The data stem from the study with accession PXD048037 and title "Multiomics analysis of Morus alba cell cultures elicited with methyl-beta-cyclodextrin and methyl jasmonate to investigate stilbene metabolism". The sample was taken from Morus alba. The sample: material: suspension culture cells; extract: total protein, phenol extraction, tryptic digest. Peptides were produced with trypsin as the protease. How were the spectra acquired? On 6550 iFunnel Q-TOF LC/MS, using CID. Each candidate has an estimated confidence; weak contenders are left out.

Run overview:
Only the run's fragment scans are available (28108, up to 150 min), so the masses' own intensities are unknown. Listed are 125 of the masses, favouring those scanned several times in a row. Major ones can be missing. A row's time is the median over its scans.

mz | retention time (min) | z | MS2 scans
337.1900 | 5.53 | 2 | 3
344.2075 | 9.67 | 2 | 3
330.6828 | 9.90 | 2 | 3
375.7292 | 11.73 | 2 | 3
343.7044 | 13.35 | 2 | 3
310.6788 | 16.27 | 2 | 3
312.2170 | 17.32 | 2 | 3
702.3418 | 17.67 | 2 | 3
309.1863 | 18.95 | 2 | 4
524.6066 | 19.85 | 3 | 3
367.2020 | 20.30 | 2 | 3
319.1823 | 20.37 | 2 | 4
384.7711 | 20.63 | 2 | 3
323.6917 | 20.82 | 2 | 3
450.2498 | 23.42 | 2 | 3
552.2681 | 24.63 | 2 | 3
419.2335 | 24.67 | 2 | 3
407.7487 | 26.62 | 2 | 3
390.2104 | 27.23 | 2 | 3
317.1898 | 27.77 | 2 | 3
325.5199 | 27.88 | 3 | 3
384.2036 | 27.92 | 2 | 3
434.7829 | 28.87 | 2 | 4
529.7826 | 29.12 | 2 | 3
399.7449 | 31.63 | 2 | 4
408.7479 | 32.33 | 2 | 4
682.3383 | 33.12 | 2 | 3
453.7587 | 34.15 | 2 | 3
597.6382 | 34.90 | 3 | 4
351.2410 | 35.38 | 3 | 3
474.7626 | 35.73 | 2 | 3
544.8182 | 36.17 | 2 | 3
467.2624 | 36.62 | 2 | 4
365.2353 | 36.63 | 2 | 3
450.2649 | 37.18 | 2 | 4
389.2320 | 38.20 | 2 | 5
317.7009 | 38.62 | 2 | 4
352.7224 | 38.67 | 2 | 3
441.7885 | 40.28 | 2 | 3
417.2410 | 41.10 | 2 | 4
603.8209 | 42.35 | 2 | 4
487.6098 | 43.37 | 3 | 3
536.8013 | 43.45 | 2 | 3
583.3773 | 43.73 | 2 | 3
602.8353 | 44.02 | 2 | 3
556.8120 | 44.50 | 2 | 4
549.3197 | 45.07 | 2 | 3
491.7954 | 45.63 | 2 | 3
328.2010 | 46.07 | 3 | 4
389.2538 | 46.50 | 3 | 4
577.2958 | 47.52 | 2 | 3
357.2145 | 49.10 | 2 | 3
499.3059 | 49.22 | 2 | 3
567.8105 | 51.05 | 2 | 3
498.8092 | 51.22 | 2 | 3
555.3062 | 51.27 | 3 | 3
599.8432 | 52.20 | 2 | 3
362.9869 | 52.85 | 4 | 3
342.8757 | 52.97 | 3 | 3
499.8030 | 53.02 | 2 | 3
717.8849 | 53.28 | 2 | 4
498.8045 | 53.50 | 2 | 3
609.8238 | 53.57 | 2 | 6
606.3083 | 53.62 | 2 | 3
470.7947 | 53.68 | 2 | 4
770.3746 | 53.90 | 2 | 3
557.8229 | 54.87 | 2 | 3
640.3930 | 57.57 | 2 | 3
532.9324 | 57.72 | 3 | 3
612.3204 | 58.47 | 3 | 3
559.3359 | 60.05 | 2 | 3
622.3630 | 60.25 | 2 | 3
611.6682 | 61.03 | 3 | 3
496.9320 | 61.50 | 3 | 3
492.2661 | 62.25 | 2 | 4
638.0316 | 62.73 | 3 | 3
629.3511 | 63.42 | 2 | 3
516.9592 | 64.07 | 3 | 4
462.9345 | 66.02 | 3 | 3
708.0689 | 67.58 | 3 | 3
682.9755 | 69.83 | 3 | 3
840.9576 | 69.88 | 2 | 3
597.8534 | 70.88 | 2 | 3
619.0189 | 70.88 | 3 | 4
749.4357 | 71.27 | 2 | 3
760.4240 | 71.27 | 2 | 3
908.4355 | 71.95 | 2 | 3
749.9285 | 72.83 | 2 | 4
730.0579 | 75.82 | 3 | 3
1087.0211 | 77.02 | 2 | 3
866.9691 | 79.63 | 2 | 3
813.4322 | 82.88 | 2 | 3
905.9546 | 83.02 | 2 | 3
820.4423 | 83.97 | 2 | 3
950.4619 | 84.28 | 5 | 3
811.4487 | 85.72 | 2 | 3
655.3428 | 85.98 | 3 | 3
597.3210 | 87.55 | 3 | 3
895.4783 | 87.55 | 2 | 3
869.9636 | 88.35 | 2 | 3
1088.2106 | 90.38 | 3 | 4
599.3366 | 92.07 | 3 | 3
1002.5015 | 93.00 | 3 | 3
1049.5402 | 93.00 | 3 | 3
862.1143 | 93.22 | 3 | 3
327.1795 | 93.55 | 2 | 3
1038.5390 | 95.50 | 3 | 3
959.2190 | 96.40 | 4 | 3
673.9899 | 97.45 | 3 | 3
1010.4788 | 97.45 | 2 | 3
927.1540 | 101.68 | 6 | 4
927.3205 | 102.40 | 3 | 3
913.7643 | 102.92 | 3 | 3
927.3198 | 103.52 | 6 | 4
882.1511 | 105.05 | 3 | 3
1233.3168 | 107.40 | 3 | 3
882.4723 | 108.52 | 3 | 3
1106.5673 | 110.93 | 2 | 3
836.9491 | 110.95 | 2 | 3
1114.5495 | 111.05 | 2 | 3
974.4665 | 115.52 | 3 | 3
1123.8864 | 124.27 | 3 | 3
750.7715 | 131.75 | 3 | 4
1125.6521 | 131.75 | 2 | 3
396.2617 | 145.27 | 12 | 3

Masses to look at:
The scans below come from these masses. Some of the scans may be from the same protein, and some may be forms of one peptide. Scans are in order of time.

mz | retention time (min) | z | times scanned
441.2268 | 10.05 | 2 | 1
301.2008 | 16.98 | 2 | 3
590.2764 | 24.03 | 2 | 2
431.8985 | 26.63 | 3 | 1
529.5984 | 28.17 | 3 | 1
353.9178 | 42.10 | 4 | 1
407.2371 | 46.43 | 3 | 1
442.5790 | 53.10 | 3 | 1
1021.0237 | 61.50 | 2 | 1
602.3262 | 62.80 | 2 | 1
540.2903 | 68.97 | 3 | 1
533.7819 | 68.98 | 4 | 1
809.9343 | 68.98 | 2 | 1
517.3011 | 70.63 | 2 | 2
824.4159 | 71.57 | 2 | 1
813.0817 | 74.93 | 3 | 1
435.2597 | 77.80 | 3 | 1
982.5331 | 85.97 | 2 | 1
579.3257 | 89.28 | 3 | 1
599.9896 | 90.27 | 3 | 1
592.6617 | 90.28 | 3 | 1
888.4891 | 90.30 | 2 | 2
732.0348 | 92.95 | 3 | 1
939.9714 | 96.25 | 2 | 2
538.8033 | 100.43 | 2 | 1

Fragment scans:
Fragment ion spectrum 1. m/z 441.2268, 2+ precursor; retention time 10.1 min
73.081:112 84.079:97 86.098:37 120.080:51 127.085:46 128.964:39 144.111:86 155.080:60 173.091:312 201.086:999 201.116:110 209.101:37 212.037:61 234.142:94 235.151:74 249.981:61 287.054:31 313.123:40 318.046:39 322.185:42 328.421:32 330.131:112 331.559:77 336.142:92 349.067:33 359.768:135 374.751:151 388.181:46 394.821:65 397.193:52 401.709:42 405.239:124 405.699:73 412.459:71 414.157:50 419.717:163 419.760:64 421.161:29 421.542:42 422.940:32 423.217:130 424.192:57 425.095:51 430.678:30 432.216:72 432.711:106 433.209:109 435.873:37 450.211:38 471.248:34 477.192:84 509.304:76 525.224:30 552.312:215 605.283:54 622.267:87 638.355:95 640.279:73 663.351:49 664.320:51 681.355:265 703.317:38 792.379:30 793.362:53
Explained peaks: 84.079 (immonium K-NH3), 120.080 (immonium F), 173.091 (a2), 201.086 (b2), 330.131 (b3), 397.193 (y6-NH3²⁺), 405.239 (y3), 405.699 (y6²⁺), 432.216 (parent-H2O²⁺), 432.711 (parent-NH3²⁺), 433.209 (parent-NH3²⁺ iso1), 477.192 (b4), 552.312 (y4), 605.283 (b5), 663.351 (y5-H2O), 664.320 (y5-NH3), 681.355 (y5), 792.379 (y6-H2O), 793.362 (y6-NH3)
Peptide matches:
1. AEEFKSK(+43.01)	85%
2. AEEFK(+43.01)SK	5%

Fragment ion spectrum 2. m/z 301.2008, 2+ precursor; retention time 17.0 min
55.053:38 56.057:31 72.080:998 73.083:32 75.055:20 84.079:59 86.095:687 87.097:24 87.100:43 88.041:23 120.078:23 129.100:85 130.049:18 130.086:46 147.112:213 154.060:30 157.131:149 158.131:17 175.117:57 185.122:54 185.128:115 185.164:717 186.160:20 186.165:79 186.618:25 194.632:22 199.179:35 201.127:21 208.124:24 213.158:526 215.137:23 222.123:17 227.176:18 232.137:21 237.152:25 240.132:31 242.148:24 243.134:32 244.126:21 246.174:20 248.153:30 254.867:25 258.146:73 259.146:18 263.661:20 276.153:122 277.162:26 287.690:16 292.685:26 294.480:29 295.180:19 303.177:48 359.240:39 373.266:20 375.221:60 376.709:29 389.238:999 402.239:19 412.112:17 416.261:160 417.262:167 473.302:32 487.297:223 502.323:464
Explained peaks: none
Peptide matches: no reliable match

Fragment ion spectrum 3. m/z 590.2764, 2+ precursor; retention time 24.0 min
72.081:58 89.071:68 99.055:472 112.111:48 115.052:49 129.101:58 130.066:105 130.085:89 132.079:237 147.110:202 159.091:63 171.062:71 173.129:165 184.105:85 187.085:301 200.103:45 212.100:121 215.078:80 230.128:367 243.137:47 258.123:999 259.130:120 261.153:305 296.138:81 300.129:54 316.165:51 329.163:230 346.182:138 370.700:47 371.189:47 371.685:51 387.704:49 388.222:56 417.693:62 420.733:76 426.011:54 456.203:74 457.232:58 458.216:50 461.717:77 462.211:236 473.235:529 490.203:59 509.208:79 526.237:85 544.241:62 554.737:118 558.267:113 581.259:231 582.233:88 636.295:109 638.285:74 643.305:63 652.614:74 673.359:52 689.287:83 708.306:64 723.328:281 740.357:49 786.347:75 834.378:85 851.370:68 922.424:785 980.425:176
Explained peaks: 129.101 (y1-H2O), 130.085 (y1-NH3), 147.110 (y1), 159.091 (immonium W), 200.103 (int AQ), 230.128 (a2), 258.123 (b2), 261.153 (y2), 329.163 (b3), 417.693 (y7-NH3²⁺), 456.203 (y4-NH3), 461.717 (y8²⁺), 473.235 (y4), 526.237 (b5-H2O), 544.241 (b5), 581.259 (parent-H2O²⁺), 636.295 (y5), 723.328 (y6), 786.347 (b7-H2O), 834.378 (y7-NH3), 922.424 (y8)
Peptide matches:
1. AWAQSYPDNK	99%

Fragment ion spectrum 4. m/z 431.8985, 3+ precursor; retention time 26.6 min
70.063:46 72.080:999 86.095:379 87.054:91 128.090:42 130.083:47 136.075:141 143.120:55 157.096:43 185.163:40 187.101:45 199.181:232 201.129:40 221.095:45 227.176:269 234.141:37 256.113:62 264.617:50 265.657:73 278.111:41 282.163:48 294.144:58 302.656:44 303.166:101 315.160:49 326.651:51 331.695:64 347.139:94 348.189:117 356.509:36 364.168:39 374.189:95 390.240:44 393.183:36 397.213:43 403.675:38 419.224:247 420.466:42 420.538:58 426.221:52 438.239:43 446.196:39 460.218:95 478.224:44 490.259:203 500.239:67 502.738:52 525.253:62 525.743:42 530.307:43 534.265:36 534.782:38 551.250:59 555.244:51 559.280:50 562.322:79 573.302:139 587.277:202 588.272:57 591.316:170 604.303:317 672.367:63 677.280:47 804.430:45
Explained peaks: 72.080 (immonium V), 86.095 (immonium L/I), 136.075 (immonium Y), 199.181 (a2), 221.095 (int YG), 227.176 (b2), 234.141 (y2), 294.144 (y6-NH3²⁺), 302.656 (y6²⁺), 348.189 (y3), 356.509 (y11³⁺), 390.240 (b3), 419.224 (y4), 426.221 (parent-NH3³⁺), 490.259 (y5), 525.253 (y11-H2O²⁺), 525.743 (y11-NH3²⁺), 534.265 (y11²⁺), 573.302 (b6-H2O), 587.277 (y6-NH3), 591.316 (b6), 604.303 (y6), 672.367 (b7-H2O), 804.430 (b8)
Peptide matches:
1. IIYGGSVNAANSK	99%

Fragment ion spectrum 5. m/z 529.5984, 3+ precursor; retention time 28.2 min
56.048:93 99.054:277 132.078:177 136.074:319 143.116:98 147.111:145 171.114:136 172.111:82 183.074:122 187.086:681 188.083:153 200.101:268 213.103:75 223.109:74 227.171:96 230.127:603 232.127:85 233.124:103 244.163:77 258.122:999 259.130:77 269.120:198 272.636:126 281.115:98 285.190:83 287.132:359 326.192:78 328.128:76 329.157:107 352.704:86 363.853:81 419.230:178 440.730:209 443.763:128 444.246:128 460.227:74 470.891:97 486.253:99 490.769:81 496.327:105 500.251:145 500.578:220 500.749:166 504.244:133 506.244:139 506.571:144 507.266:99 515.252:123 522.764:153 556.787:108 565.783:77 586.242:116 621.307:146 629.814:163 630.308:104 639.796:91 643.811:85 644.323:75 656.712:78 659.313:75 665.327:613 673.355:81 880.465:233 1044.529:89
Explained peaks: 136.074 (immonium Y), 147.111 (y1), 230.127 (a2), 258.122 (b2), 287.132 (int AQS), 329.157 (b3), 440.730 (y7²⁺), 556.787 (y9-H2O²⁺), 565.783 (y9²⁺), 621.307 (y10-NH3²⁺), 629.814 (y10²⁺), 665.327 (y11²⁺), 880.465 (y7)
Peptide matches:
1. AWAQSYPDNK(+43.01)HVK	25%
2. AWAQSYPDNKHVK(+43.01)	15%

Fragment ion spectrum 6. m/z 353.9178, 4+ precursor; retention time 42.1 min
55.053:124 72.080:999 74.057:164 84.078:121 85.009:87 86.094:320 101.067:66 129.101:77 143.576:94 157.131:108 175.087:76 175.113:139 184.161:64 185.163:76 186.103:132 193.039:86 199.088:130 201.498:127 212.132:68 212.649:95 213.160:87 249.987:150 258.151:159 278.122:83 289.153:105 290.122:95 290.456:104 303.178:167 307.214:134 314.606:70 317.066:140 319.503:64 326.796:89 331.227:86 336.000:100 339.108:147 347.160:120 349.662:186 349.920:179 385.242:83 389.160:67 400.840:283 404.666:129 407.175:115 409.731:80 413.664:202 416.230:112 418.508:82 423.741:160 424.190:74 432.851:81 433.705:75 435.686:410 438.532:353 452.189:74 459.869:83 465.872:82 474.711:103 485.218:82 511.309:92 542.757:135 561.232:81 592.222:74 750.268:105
Explained peaks: 72.080 (immonium V), 185.163 (a2), 213.160 (b2), 303.178 (y2), 349.662 (parent-NH3⁴⁺), 407.175 (y6²⁺), 435.686 (y7²⁺), 485.218 (y8²⁺)
Peptide matches:
1. VIAC(+57.02)VGETLEQR, carrying a calcium ion in place of two protons (+37.947 Da) at an undetermined site	30%

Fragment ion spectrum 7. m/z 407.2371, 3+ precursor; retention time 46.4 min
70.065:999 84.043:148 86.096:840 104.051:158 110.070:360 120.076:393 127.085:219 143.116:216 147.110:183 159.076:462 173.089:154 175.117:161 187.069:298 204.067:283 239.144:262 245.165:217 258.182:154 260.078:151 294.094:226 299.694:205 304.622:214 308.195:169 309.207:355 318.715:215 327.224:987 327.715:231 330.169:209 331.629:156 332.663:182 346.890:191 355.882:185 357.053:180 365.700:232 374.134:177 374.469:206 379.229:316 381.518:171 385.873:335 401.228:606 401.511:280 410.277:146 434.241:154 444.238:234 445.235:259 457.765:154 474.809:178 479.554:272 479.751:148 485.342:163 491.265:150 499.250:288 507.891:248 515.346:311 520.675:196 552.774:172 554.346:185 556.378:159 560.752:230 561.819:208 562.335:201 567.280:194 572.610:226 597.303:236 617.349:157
Explained peaks: none
Peptide matches: no confident match

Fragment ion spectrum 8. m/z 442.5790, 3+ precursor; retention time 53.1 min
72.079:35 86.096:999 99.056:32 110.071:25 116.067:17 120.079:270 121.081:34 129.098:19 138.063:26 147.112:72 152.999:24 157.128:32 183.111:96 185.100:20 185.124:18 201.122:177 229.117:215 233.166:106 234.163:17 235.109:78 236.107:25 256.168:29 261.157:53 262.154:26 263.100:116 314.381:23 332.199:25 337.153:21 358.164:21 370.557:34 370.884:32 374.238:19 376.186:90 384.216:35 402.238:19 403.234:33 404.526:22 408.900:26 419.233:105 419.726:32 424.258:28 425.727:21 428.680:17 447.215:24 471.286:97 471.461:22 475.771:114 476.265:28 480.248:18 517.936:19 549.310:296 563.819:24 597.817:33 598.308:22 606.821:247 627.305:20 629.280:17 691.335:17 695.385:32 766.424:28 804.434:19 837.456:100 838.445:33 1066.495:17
Explained peaks: 86.096 (immonium L/I), 110.071 (immonium H), 120.079 (immonium F), 147.112 (y1), 201.122 (a2), 229.117 (b2), 233.166 (int FL-CO), 235.109 (int DF-CO), 261.157 (int FL), 263.100 (int DF), 374.238 (y3), 376.186 (b3), 403.234 (int FLAA), 419.233 (y8²⁺), 471.286 (y4), 475.771 (y9²⁺), 549.310 (y10²⁺), 597.817 (y11-H2O²⁺), 598.308 (y11-NH3²⁺), 606.821 (y11²⁺), 695.385 (y6), 766.424 (y7), 837.456 (y8)
Peptide matches:
1. LDFLAASHPNLK	99%

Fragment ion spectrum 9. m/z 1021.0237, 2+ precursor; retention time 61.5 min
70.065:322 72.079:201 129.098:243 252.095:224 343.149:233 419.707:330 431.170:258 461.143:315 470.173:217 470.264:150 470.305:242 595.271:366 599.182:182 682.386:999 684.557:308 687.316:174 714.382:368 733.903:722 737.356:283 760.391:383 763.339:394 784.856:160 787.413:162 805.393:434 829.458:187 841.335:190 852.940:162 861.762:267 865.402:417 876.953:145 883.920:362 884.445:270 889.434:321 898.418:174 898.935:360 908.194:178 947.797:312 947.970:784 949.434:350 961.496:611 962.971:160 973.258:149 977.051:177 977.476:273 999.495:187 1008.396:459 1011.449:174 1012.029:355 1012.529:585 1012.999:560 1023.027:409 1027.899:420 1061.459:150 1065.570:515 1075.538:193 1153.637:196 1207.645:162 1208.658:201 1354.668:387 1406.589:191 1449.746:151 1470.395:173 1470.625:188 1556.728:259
Explained peaks: 70.065 (immonium P), 72.079 (immonium V), 470.305 (b4), 682.386 (b6), 805.393 (b14²⁺), 829.458 (b7), 889.434 (b15-H2O²⁺), 898.418 (b15²⁺), 947.970 (b16²⁺), 1012.029 (parent-H2O²⁺), 1012.529 (parent-NH3²⁺), 1065.570 (b9), 1075.538 (y9), 1207.645 (b11), 1208.658 (b11 iso1), 1449.746 (b13)
Peptide matches:
1. SLLRPDFHVAAQNC(+57.02)WVK	99%

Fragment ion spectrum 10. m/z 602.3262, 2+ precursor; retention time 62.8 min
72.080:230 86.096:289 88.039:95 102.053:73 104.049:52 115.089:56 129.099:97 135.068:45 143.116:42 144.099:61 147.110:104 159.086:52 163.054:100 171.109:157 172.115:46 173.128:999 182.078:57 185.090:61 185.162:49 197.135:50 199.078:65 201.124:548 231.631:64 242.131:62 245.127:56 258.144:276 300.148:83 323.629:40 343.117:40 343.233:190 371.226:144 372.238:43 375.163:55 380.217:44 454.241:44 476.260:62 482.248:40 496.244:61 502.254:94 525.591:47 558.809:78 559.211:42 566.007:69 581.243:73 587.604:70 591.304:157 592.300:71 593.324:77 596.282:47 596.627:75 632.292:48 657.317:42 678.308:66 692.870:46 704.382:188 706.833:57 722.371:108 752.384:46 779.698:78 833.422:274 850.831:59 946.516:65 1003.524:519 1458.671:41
Explained peaks: 86.096 (immonium L/I), 88.039 (immonium D), 102.053 (immonium E), 147.110 (y1), 173.128 (a2), 201.124 (b2), 258.144 (b3), 343.233 (a4), 371.226 (b4), 558.809 (y10²⁺), 591.304 (y5), 593.324 (parent-H2O²⁺), 704.382 (y6), 833.422 (y7), 946.516 (y8), 1003.524 (y9)
Peptide matches:
1. SLGLELDLSEK	99%

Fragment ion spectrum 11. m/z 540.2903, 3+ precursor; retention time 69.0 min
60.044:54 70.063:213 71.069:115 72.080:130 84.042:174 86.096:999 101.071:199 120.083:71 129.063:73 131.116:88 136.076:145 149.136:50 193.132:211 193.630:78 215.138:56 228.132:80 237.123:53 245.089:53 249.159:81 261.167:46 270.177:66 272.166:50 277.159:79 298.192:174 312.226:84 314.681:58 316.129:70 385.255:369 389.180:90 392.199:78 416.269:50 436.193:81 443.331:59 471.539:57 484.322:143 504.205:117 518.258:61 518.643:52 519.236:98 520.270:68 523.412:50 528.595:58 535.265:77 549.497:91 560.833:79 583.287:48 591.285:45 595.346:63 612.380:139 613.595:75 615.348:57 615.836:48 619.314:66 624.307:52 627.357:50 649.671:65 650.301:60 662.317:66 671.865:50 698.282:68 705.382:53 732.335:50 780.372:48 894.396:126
Explained peaks: 70.063 (immonium P), 72.080 (immonium V), 86.096 (immonium L/I), 101.071 (immonium Q), 136.076 (immonium Y), 193.132 (y3²⁺), 228.132 (int QV), 249.159 (a2), 277.159 (b2), 385.255 (y3), 389.180 (int PYQ), 484.322 (y4), 504.205 (int PYQD), 595.346 (y5-NH3), 612.380 (y5), 671.865 (y11²⁺), 894.396 (b7)
Peptide matches:
1. LYNPYQDLQVPIR	90%

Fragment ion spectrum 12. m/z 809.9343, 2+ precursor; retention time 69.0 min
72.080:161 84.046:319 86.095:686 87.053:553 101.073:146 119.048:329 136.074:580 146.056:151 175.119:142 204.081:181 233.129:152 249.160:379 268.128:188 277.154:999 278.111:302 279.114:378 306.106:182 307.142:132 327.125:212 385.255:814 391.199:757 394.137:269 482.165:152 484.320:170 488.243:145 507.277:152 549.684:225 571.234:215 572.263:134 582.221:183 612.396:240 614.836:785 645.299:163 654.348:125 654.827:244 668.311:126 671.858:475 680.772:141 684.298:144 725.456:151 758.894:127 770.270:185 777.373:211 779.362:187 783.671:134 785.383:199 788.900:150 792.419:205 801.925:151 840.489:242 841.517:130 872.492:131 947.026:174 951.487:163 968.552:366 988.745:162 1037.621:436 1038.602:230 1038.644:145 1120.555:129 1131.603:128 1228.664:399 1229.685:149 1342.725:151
Same neutral mass as scan 11, in a different charge state and at about the same time. Recurring here: scan 11's b2, y3, y4 and y11²⁺.
Explained peaks: 72.080 (immonium V), 86.095 (immonium L/I), 87.053 (immonium N), 136.074 (immonium Y), 175.119 (y1), 249.160 (a2), 277.154 (b2), 278.111 (int YN), 385.255 (y3), 391.199 (b3), 484.320 (y4), 488.243 (b4), 614.836 (y10²⁺), 671.858 (y11²⁺), 725.456 (y6), 779.362 (b6), 840.489 (y7), 968.552 (y8), 1131.603 (y9), 1228.664 (y10), 1342.725 (y11)
Peptide matches:
1. LYNPYQDLQVPIR	99%

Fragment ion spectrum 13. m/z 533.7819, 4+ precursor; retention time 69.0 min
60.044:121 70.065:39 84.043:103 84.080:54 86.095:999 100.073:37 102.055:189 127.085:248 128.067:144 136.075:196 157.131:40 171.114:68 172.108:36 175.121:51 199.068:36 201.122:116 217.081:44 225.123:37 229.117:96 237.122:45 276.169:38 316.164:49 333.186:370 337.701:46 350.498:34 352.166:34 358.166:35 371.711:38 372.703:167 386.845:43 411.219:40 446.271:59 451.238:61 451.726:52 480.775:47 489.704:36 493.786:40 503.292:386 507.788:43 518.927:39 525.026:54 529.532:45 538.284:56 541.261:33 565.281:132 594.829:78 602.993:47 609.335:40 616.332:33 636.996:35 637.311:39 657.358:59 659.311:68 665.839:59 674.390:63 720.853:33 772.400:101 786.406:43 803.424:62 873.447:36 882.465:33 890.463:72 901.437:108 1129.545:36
Explained peaks: 60.044 (immonium S), 84.043 (immonium E-H2O), 86.095 (immonium L/I), 102.055 (immonium E), 136.075 (immonium Y), 175.121 (y1), 201.122 (int SL), 217.081 (int SE), 229.117 (int LD), 237.122 (a2), 276.169 (y2), 316.164 (y3-NH3), 333.186 (y3), 337.701 (y6²⁺), 411.219 (y11³⁺), 446.271 (y4), 503.292 (y5), 565.281 (b10²⁺), 616.332 (y11²⁺), 657.358 (y6-NH3), 659.311 (b6), 674.390 (y6), 720.853 (b13-H2O²⁺), 772.400 (b7), 786.406 (y7-NH3), 803.424 (y7), 873.447 (y8-NH3), 890.463 (y8), 901.437 (b8), 1129.545 (b10)
Peptide matches:
1. YTHSLGLELDLSEK(+43.01)GLGTR	90%

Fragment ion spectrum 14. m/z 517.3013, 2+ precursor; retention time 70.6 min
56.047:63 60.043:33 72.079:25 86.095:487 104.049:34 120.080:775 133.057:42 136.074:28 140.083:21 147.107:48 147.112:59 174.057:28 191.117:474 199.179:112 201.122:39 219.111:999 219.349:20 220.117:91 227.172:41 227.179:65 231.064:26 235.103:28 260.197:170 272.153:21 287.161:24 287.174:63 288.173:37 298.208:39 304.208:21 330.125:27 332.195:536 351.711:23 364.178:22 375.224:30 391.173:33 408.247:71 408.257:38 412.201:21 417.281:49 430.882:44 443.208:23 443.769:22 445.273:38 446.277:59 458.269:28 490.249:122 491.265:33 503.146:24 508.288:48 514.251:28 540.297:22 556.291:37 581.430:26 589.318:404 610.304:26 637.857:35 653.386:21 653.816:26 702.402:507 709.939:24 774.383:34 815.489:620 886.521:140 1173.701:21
Explained peaks: 72.079 (immonium V), 86.095 (immonium L/I), 120.080 (immonium F), 147.112 (y1), 191.117 (a2), 219.111 (b2), 260.197 (y2), 332.195 (b3), 351.711 (y6²⁺), 375.224 (y3), 408.247 (y7²⁺), 443.769 (y8²⁺), 445.273 (b4), 490.249 (y4), 508.288 (parent-H2O²⁺), 589.318 (y5), 702.402 (y6), 815.489 (y7), 886.521 (y8)
Peptide matches:
1. FALLVDDLK	99%

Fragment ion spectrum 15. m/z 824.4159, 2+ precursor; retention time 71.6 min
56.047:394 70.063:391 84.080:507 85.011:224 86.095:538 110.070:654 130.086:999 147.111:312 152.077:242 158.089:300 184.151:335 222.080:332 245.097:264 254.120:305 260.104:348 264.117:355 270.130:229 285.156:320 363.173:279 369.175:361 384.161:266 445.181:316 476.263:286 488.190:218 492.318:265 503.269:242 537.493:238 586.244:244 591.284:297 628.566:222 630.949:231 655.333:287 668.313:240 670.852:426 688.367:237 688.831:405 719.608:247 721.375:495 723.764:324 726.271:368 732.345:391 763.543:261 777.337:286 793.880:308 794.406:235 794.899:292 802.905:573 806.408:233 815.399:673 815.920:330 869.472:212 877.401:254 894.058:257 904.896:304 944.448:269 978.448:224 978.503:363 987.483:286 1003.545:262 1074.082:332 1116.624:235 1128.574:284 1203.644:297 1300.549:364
Explained peaks: 84.080 (immonium K-NH3), 86.095 (immonium L/I), 110.070 (immonium H), 130.086 (y1-NH3), 147.111 (y1), 445.181 (b3), 476.263 (y4), 591.284 (y5), 670.852 (y12²⁺), 721.375 (y13²⁺), 815.399 (b7), 944.448 (b8), 1003.545 (y9), 1116.624 (y10), 1203.644 (y11)
Peptide matches:
1. (+43.01)-YTHSLGLELDLSEK	40%

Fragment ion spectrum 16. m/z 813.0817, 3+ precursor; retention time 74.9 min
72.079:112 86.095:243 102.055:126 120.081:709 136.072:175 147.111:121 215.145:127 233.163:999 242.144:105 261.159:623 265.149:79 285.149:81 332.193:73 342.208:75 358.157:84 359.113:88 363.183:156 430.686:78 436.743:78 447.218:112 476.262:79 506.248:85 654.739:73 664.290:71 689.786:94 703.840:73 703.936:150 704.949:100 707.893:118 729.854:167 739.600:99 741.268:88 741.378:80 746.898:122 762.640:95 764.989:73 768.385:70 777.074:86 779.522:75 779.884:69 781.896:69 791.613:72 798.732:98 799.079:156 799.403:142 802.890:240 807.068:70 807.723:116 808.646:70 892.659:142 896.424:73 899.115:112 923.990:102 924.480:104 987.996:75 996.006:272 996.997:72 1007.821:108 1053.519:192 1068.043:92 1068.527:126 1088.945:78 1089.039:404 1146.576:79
Explained peaks: none
Peptide matches: no confident match

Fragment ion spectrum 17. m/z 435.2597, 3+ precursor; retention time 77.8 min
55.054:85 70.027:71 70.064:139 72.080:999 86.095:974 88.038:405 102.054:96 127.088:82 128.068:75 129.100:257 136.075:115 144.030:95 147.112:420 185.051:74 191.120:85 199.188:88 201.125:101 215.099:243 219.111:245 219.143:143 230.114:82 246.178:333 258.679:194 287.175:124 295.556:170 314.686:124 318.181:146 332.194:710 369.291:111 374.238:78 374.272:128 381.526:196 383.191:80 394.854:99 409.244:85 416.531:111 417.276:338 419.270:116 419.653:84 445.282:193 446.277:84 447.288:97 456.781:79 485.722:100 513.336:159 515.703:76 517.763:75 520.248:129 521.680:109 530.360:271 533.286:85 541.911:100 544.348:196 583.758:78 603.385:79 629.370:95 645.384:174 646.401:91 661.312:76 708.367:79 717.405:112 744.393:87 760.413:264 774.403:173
Compared with scan 14, the neutral mass is about 270.17 Da heavier. The peaks in common include that scan's b2, b3, b4 and y1. Shifted by that mass: scan 14's y2 to 530.360 (y4 here), y3 to 645.384 (y5 here), y4 to 760.413 (y6 here).
Explained peaks: 72.080 (immonium V), 86.095 (immonium L/I), 88.038 (immonium D), 129.100 (y1-H2O), 147.112 (y1), 191.120 (a2), 215.099 (int VD), 219.111 (b2), 246.178 (y2), 314.686 (y5-NH3²⁺), 332.194 (b3), 417.276 (y3), 445.282 (b4), 513.336 (y4-NH3), 530.360 (y4), 544.348 (b5), 645.384 (y5), 760.413 (y6), 774.403 (b7)
Peptide matches:
1. FALLVDDLK(+43.01)VK	90%

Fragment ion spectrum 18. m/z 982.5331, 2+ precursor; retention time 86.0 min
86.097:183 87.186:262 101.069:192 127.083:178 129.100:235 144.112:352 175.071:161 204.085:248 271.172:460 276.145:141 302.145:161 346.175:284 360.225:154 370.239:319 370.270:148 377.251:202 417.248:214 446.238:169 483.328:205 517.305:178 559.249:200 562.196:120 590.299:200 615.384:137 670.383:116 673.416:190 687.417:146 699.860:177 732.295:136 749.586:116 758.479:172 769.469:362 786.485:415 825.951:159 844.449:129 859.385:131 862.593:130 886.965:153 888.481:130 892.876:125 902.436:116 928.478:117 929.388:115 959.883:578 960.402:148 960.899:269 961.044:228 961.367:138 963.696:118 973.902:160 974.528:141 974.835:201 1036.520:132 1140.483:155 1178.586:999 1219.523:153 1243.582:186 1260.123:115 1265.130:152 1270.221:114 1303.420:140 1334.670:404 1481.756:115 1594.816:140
Explained peaks: 86.097 (immonium L/I), 129.100 (y1-H2O), 144.112 (a1), 271.172 (b2), 346.175 (int FTP), 360.225 (int VLF), 370.239 (b3), 417.248 (int VLFG), 483.328 (b4), 559.249 (int PTC(+57.02)SL), 590.299 (y5-H2O), 670.383 (b6-NH3), 687.417 (b6), 769.469 (b7-NH3), 786.485 (b7), 888.481 (y17-NH3²⁺), 1178.586 (y11), 1334.670 (y13), 1481.756 (y14), 1594.816 (y15)
Peptide matches:
1. K(+43.01)VVLFGVPGAFTPTC(+57.02)SLK	40%

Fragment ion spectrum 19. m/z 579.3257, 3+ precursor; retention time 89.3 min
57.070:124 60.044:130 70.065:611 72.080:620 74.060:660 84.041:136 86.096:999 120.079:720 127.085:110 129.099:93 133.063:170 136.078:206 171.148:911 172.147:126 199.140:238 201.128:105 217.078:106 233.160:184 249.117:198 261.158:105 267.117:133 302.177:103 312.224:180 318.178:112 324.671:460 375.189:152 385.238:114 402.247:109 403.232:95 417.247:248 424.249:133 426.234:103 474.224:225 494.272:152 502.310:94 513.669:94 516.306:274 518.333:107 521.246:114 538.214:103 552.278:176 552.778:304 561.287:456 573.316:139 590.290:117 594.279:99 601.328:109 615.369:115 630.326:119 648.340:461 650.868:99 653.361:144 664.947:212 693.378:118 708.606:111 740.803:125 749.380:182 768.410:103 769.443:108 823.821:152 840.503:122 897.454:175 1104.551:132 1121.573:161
Explained peaks: 60.044 (immonium S), 70.065 (immonium P), 72.080 (immonium V), 74.060 (y1²⁺), 86.096 (immonium L/I), 120.079 (immonium F), 171.148 (a2), 199.140 (b2), 261.158 (int LF), 312.224 (b3), 318.178 (int LFG), 324.671 (y6²⁺), 375.189 (y7²⁺), 417.247 (int VLFG), 516.306 (b5), 552.278 (y11-H2O²⁺), 552.778 (y11-NH3²⁺), 561.287 (y11²⁺), 573.316 (parent-H2O³⁺), 630.326 (y6-H2O), 648.340 (y6), 749.380 (y7), 769.443 (b8), 840.503 (b9), 1104.551 (y11-NH3), 1121.573 (y11)
Peptide matches:
1. VVLFGVPGAFTPTCSLK	60%

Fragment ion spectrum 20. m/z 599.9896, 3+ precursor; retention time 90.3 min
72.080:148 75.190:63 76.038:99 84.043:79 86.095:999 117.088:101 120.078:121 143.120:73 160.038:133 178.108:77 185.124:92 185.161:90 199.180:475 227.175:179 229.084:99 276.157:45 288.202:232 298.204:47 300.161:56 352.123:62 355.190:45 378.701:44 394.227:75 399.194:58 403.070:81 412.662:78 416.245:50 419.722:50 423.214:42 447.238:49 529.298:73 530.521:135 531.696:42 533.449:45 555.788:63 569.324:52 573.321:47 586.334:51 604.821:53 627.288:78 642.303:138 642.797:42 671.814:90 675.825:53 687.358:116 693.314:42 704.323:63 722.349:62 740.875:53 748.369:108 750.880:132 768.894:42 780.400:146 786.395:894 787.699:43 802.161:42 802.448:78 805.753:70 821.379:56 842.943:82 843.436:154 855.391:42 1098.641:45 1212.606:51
Explained peaks: none
Peptide matches: unidentified

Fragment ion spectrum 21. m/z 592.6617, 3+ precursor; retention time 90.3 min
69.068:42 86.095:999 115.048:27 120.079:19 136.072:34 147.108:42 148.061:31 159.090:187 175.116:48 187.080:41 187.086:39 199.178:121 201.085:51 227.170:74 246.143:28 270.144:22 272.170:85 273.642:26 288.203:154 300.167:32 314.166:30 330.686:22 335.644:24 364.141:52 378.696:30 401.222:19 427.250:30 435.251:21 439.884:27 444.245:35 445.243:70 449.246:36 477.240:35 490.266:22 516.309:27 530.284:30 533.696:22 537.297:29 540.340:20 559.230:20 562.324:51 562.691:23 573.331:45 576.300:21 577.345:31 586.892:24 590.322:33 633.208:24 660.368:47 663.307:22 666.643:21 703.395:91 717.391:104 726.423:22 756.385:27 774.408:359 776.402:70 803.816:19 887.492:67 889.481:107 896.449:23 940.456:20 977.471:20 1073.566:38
Explained peaks: 86.095 (immonium L/I), 159.090 (immonium W), 175.116 (y1), 199.178 (a2), 201.085 (int AE), 288.203 (y2), 300.167 (int IW), 330.686 (y6²⁺), 378.696 (y8-H2O²⁺), 427.250 (b4), 435.251 (y9-H2O²⁺), 444.245 (y9²⁺), 516.309 (y4), 537.297 (y10²⁺), 562.324 (a5), 573.331 (y5), 590.322 (b5), 660.368 (y6), 703.395 (b6), 717.391 (y7), 756.385 (y8-H2O), 774.408 (y8), 887.492 (y9), 889.481 (b7), 1073.566 (y10)
Peptide matches:
1. IIAEYIWIGGSGLDLR	99%

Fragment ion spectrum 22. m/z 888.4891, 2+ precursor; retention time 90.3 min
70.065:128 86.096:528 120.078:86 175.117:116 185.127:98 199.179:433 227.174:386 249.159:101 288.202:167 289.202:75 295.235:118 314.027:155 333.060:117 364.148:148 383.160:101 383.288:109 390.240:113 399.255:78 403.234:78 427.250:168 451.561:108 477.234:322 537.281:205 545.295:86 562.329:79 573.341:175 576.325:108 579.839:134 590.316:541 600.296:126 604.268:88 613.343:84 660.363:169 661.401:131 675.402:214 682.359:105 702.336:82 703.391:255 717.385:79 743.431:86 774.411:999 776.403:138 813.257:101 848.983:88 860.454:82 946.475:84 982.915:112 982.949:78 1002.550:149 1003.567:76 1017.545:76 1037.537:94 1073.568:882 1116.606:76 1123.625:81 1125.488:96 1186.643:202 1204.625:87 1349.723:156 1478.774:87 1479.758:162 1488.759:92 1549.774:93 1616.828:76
Same neutral mass as scan 21, at another charge and at about the same time. Recurring here: scan 21's b6, y1, y2, y5, y6, y7, y8 and y10.
Explained peaks: 86.096 (immonium L/I), 175.117 (y1), 185.127 (int IA), 199.179 (a2), 227.174 (b2), 288.202 (y2), 364.148 (int AEY), 399.255 (a4), 403.234 (y3), 427.250 (b4), 477.234 (int IAEY), 537.281 (y10²⁺), 573.341 (y5), 590.316 (b5), 660.363 (y6), 675.402 (a6), 703.391 (b6), 717.385 (y7), 774.411 (y8), 1002.550 (b8), 1073.568 (y10), 1116.606 (b10), 1186.643 (y11), 1349.723 (y12), 1478.774 (y13), 1488.759 (b14), 1549.774 (y14)
Peptide matches:
1. IIAEYIWIGGSGLDLR	99%

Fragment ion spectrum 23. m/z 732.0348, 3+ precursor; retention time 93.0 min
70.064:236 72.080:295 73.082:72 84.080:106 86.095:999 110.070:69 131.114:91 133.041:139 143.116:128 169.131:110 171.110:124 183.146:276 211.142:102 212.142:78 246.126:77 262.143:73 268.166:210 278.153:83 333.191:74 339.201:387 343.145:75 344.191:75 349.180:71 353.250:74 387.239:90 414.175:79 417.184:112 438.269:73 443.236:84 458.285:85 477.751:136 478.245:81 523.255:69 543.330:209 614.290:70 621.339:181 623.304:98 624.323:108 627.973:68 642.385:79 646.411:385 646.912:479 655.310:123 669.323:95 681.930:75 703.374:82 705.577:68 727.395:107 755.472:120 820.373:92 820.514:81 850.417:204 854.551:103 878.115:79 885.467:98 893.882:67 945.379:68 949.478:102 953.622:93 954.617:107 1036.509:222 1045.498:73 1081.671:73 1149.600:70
Explained peaks: 70.064 (immonium P), 72.080 (immonium V), 84.080 (immonium K-NH3), 86.095 (immonium L/I), 278.153 (y2), 443.236 (b8²⁺), 523.255 (b9²⁺), 621.339 (y5), 623.304 (b11²⁺), 655.310 (y11²⁺), 850.417 (y7), 885.467 (b8), 949.478 (y8), 1036.509 (y9), 1045.498 (b9), 1149.600 (y10)
Peptide matches:
1. SK(+43.01)GVDELLC(+57.02)ISVNDPFVMK	25%
2. (+43.01)-SKGVDELLC(+57.02)ISVNDPFVMK	5%

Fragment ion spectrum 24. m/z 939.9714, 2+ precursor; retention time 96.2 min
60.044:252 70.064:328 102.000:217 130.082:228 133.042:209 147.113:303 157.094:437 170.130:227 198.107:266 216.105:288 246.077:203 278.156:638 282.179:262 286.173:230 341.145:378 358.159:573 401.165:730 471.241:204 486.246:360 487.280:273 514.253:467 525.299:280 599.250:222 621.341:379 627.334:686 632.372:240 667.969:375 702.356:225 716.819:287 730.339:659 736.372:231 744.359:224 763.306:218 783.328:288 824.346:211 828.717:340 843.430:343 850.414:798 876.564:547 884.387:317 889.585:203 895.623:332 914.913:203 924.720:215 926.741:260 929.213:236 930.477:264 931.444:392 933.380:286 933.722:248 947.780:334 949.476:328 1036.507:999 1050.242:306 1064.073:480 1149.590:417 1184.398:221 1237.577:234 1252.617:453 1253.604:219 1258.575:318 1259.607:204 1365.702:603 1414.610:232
Explained peaks: 60.044 (immonium S), 70.064 (immonium P), 147.113 (y1), 278.156 (y2), 358.159 (int DEL), 401.165 (b4), 514.253 (b5), 621.341 (y5), 627.334 (b6), 730.339 (b7), 736.372 (y6), 843.430 (b8), 850.414 (y7), 930.477 (b9), 931.444 (parent-NH3²⁺), 949.476 (y8), 1036.507 (y9), 1149.590 (y10), 1252.617 (y11), 1258.575 (b12), 1365.702 (y12)
Peptide matches:
1. GVDELLCISVNDPFVMK	99%

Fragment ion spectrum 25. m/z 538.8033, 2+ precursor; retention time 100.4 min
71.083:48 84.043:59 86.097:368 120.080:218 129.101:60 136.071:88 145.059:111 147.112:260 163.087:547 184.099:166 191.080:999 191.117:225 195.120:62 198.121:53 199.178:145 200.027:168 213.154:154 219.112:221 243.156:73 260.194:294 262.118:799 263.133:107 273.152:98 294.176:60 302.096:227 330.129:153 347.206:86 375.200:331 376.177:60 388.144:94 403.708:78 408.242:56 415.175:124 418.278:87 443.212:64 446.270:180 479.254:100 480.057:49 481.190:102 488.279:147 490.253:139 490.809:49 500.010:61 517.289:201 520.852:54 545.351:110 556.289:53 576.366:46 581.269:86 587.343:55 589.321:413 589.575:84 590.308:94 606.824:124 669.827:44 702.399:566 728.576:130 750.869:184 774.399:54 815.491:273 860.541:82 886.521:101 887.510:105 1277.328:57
Relative to scan 14, the neutral mass is about 43.00 Da heavier. The peaks in common include that scan's y1, y2, y4, y5, y6, y7, y7²⁺ and y8. Moved by the same mass: that scan's b2 to 262.118, b3 to 375.200, b4 to 488.279.
Explained peaks: 86.097 (immonium L/I), 120.080 (immonium F), 129.101 (y1-H2O), 147.112 (y1), 163.087 (a1), 191.080 (b1), 260.194 (y2), 262.118 (b2), 330.129 (int VDD), 347.206 (a3), 375.200 (b3), 408.242 (y7²⁺), 443.212 (int LVDD), 488.279 (b4), 490.253 (y4), 587.343 (b5), 589.321 (y5), 702.399 (y6), 815.491 (y7), 886.521 (y8)
Peptide matches:
1. (+43.01)-FALLVDDLK	90%

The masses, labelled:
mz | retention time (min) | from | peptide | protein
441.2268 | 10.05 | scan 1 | AEEFKSK(+43.01) (site uncertain) | Glutaredoxin-dependent peroxiredoxin (W9SEV0)
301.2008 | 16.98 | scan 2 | no label | -
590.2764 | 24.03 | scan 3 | AWAQSYPDNK | Glutaredoxin-dependent peroxiredoxin (W9SEV0)
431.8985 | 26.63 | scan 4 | IIYGGSVNAANSK | Triosephosphate isomerase, cytosolic (W9S728)
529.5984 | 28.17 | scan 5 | AWAQSYPDNK(+43.01)HVK (only a guess) | Glutaredoxin-dependent peroxiredoxin (W9SEV0), if the peptide is right
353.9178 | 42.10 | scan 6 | VIAC(+57.02)VGETLEQR + a calcium ion in place of two protons (+37.947 Da) (site open) (only a guess) | Triosephosphate isomerase, cytosolic (W9S728), if the peptide is right
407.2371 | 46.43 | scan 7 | no label | -
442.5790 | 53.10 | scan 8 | LDFLAASHPNLK | NADH-cytochrome b5 reductase (W9QFK6)
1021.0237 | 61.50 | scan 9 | SLLRPDFHVAAQNC(+57.02)WVK | Triosephosphate isomerase, cytosolic (W9S728)
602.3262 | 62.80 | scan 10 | SLGLELDLSEK | Glutaredoxin-dependent peroxiredoxin (W9SEV0)
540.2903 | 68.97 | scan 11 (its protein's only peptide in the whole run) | LYNPYQDLQVPIR | Mitochondrial import inner membrane translocase subunit TIM23-1 (W9QE41) (rests on one peptide)
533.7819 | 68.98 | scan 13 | YTHSLGLELDLSEK(+43.01)GLGTR | Glutaredoxin-dependent peroxiredoxin (W9SEV0)
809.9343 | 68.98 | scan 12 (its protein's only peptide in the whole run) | LYNPYQDLQVPIR | Mitochondrial import inner membrane translocase subunit TIM23-1 (W9QE41) (rests on one peptide)
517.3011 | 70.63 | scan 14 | FALLVDDLK | Glutaredoxin-dependent peroxiredoxin (W9SEV0)
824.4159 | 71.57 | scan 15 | (+43.01)-YTHSLGLELDLSEK (only a guess) | Glutaredoxin-dependent peroxiredoxin (W9SEV0), if the peptide is right
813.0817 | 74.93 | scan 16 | no label | -
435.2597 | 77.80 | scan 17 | FALLVDDLK(+43.01)VK | Glutaredoxin-dependent peroxiredoxin (W9SEV0)
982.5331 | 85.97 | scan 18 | K(+43.01)VVLFGVPGAFTPTC(+57.02)SLK (only a guess) | Glutaredoxin-dependent peroxiredoxin (W9SEV0), if the peptide is right
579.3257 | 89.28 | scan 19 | VVLFGVPGAFTPTCSLK (uncertain) | Glutaredoxin-dependent peroxiredoxin (W9SEV0), if the peptide is right
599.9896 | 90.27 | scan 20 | no label | -
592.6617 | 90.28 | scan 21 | IIAEYIWIGGSGLDLR | Glutamine synthetase (W9SNP7)
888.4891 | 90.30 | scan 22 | IIAEYIWIGGSGLDLR | Glutamine synthetase (W9SNP7)
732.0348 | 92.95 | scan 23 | SK(+43.01)GVDELLC(+57.02)ISVNDPFVMK (only a guess) | Glutaredoxin-dependent peroxiredoxin (W9SEV0), if the peptide is right
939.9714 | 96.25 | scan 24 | GVDELLCISVNDPFVMK | Glutaredoxin-dependent peroxiredoxin (W9SEV0)
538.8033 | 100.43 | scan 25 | (+43.01)-FALLVDDLK | Glutaredoxin-dependent peroxiredoxin (W9SEV0)

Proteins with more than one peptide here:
- Scans 1, 3, 10, 13, 14, 17, 24 and 25: 7 peptides of Glutaredoxin-dependent peroxiredoxin (L484_001936, W9SEV0, Morus notabilis). These scans cover residues 63-96, 108-126 and 130-140 of its 162 residues. Scans 5, 15, 18, 19 and 23 may belong here too.
- Scans 4 and 9: 2 peptides of Triosephosphate isomerase, cytosolic (L484_010743, W9S728, Morus notabilis). These scans cover residues 54-70 and 207-219 of its 254 residues. Scan 6 may belong here too.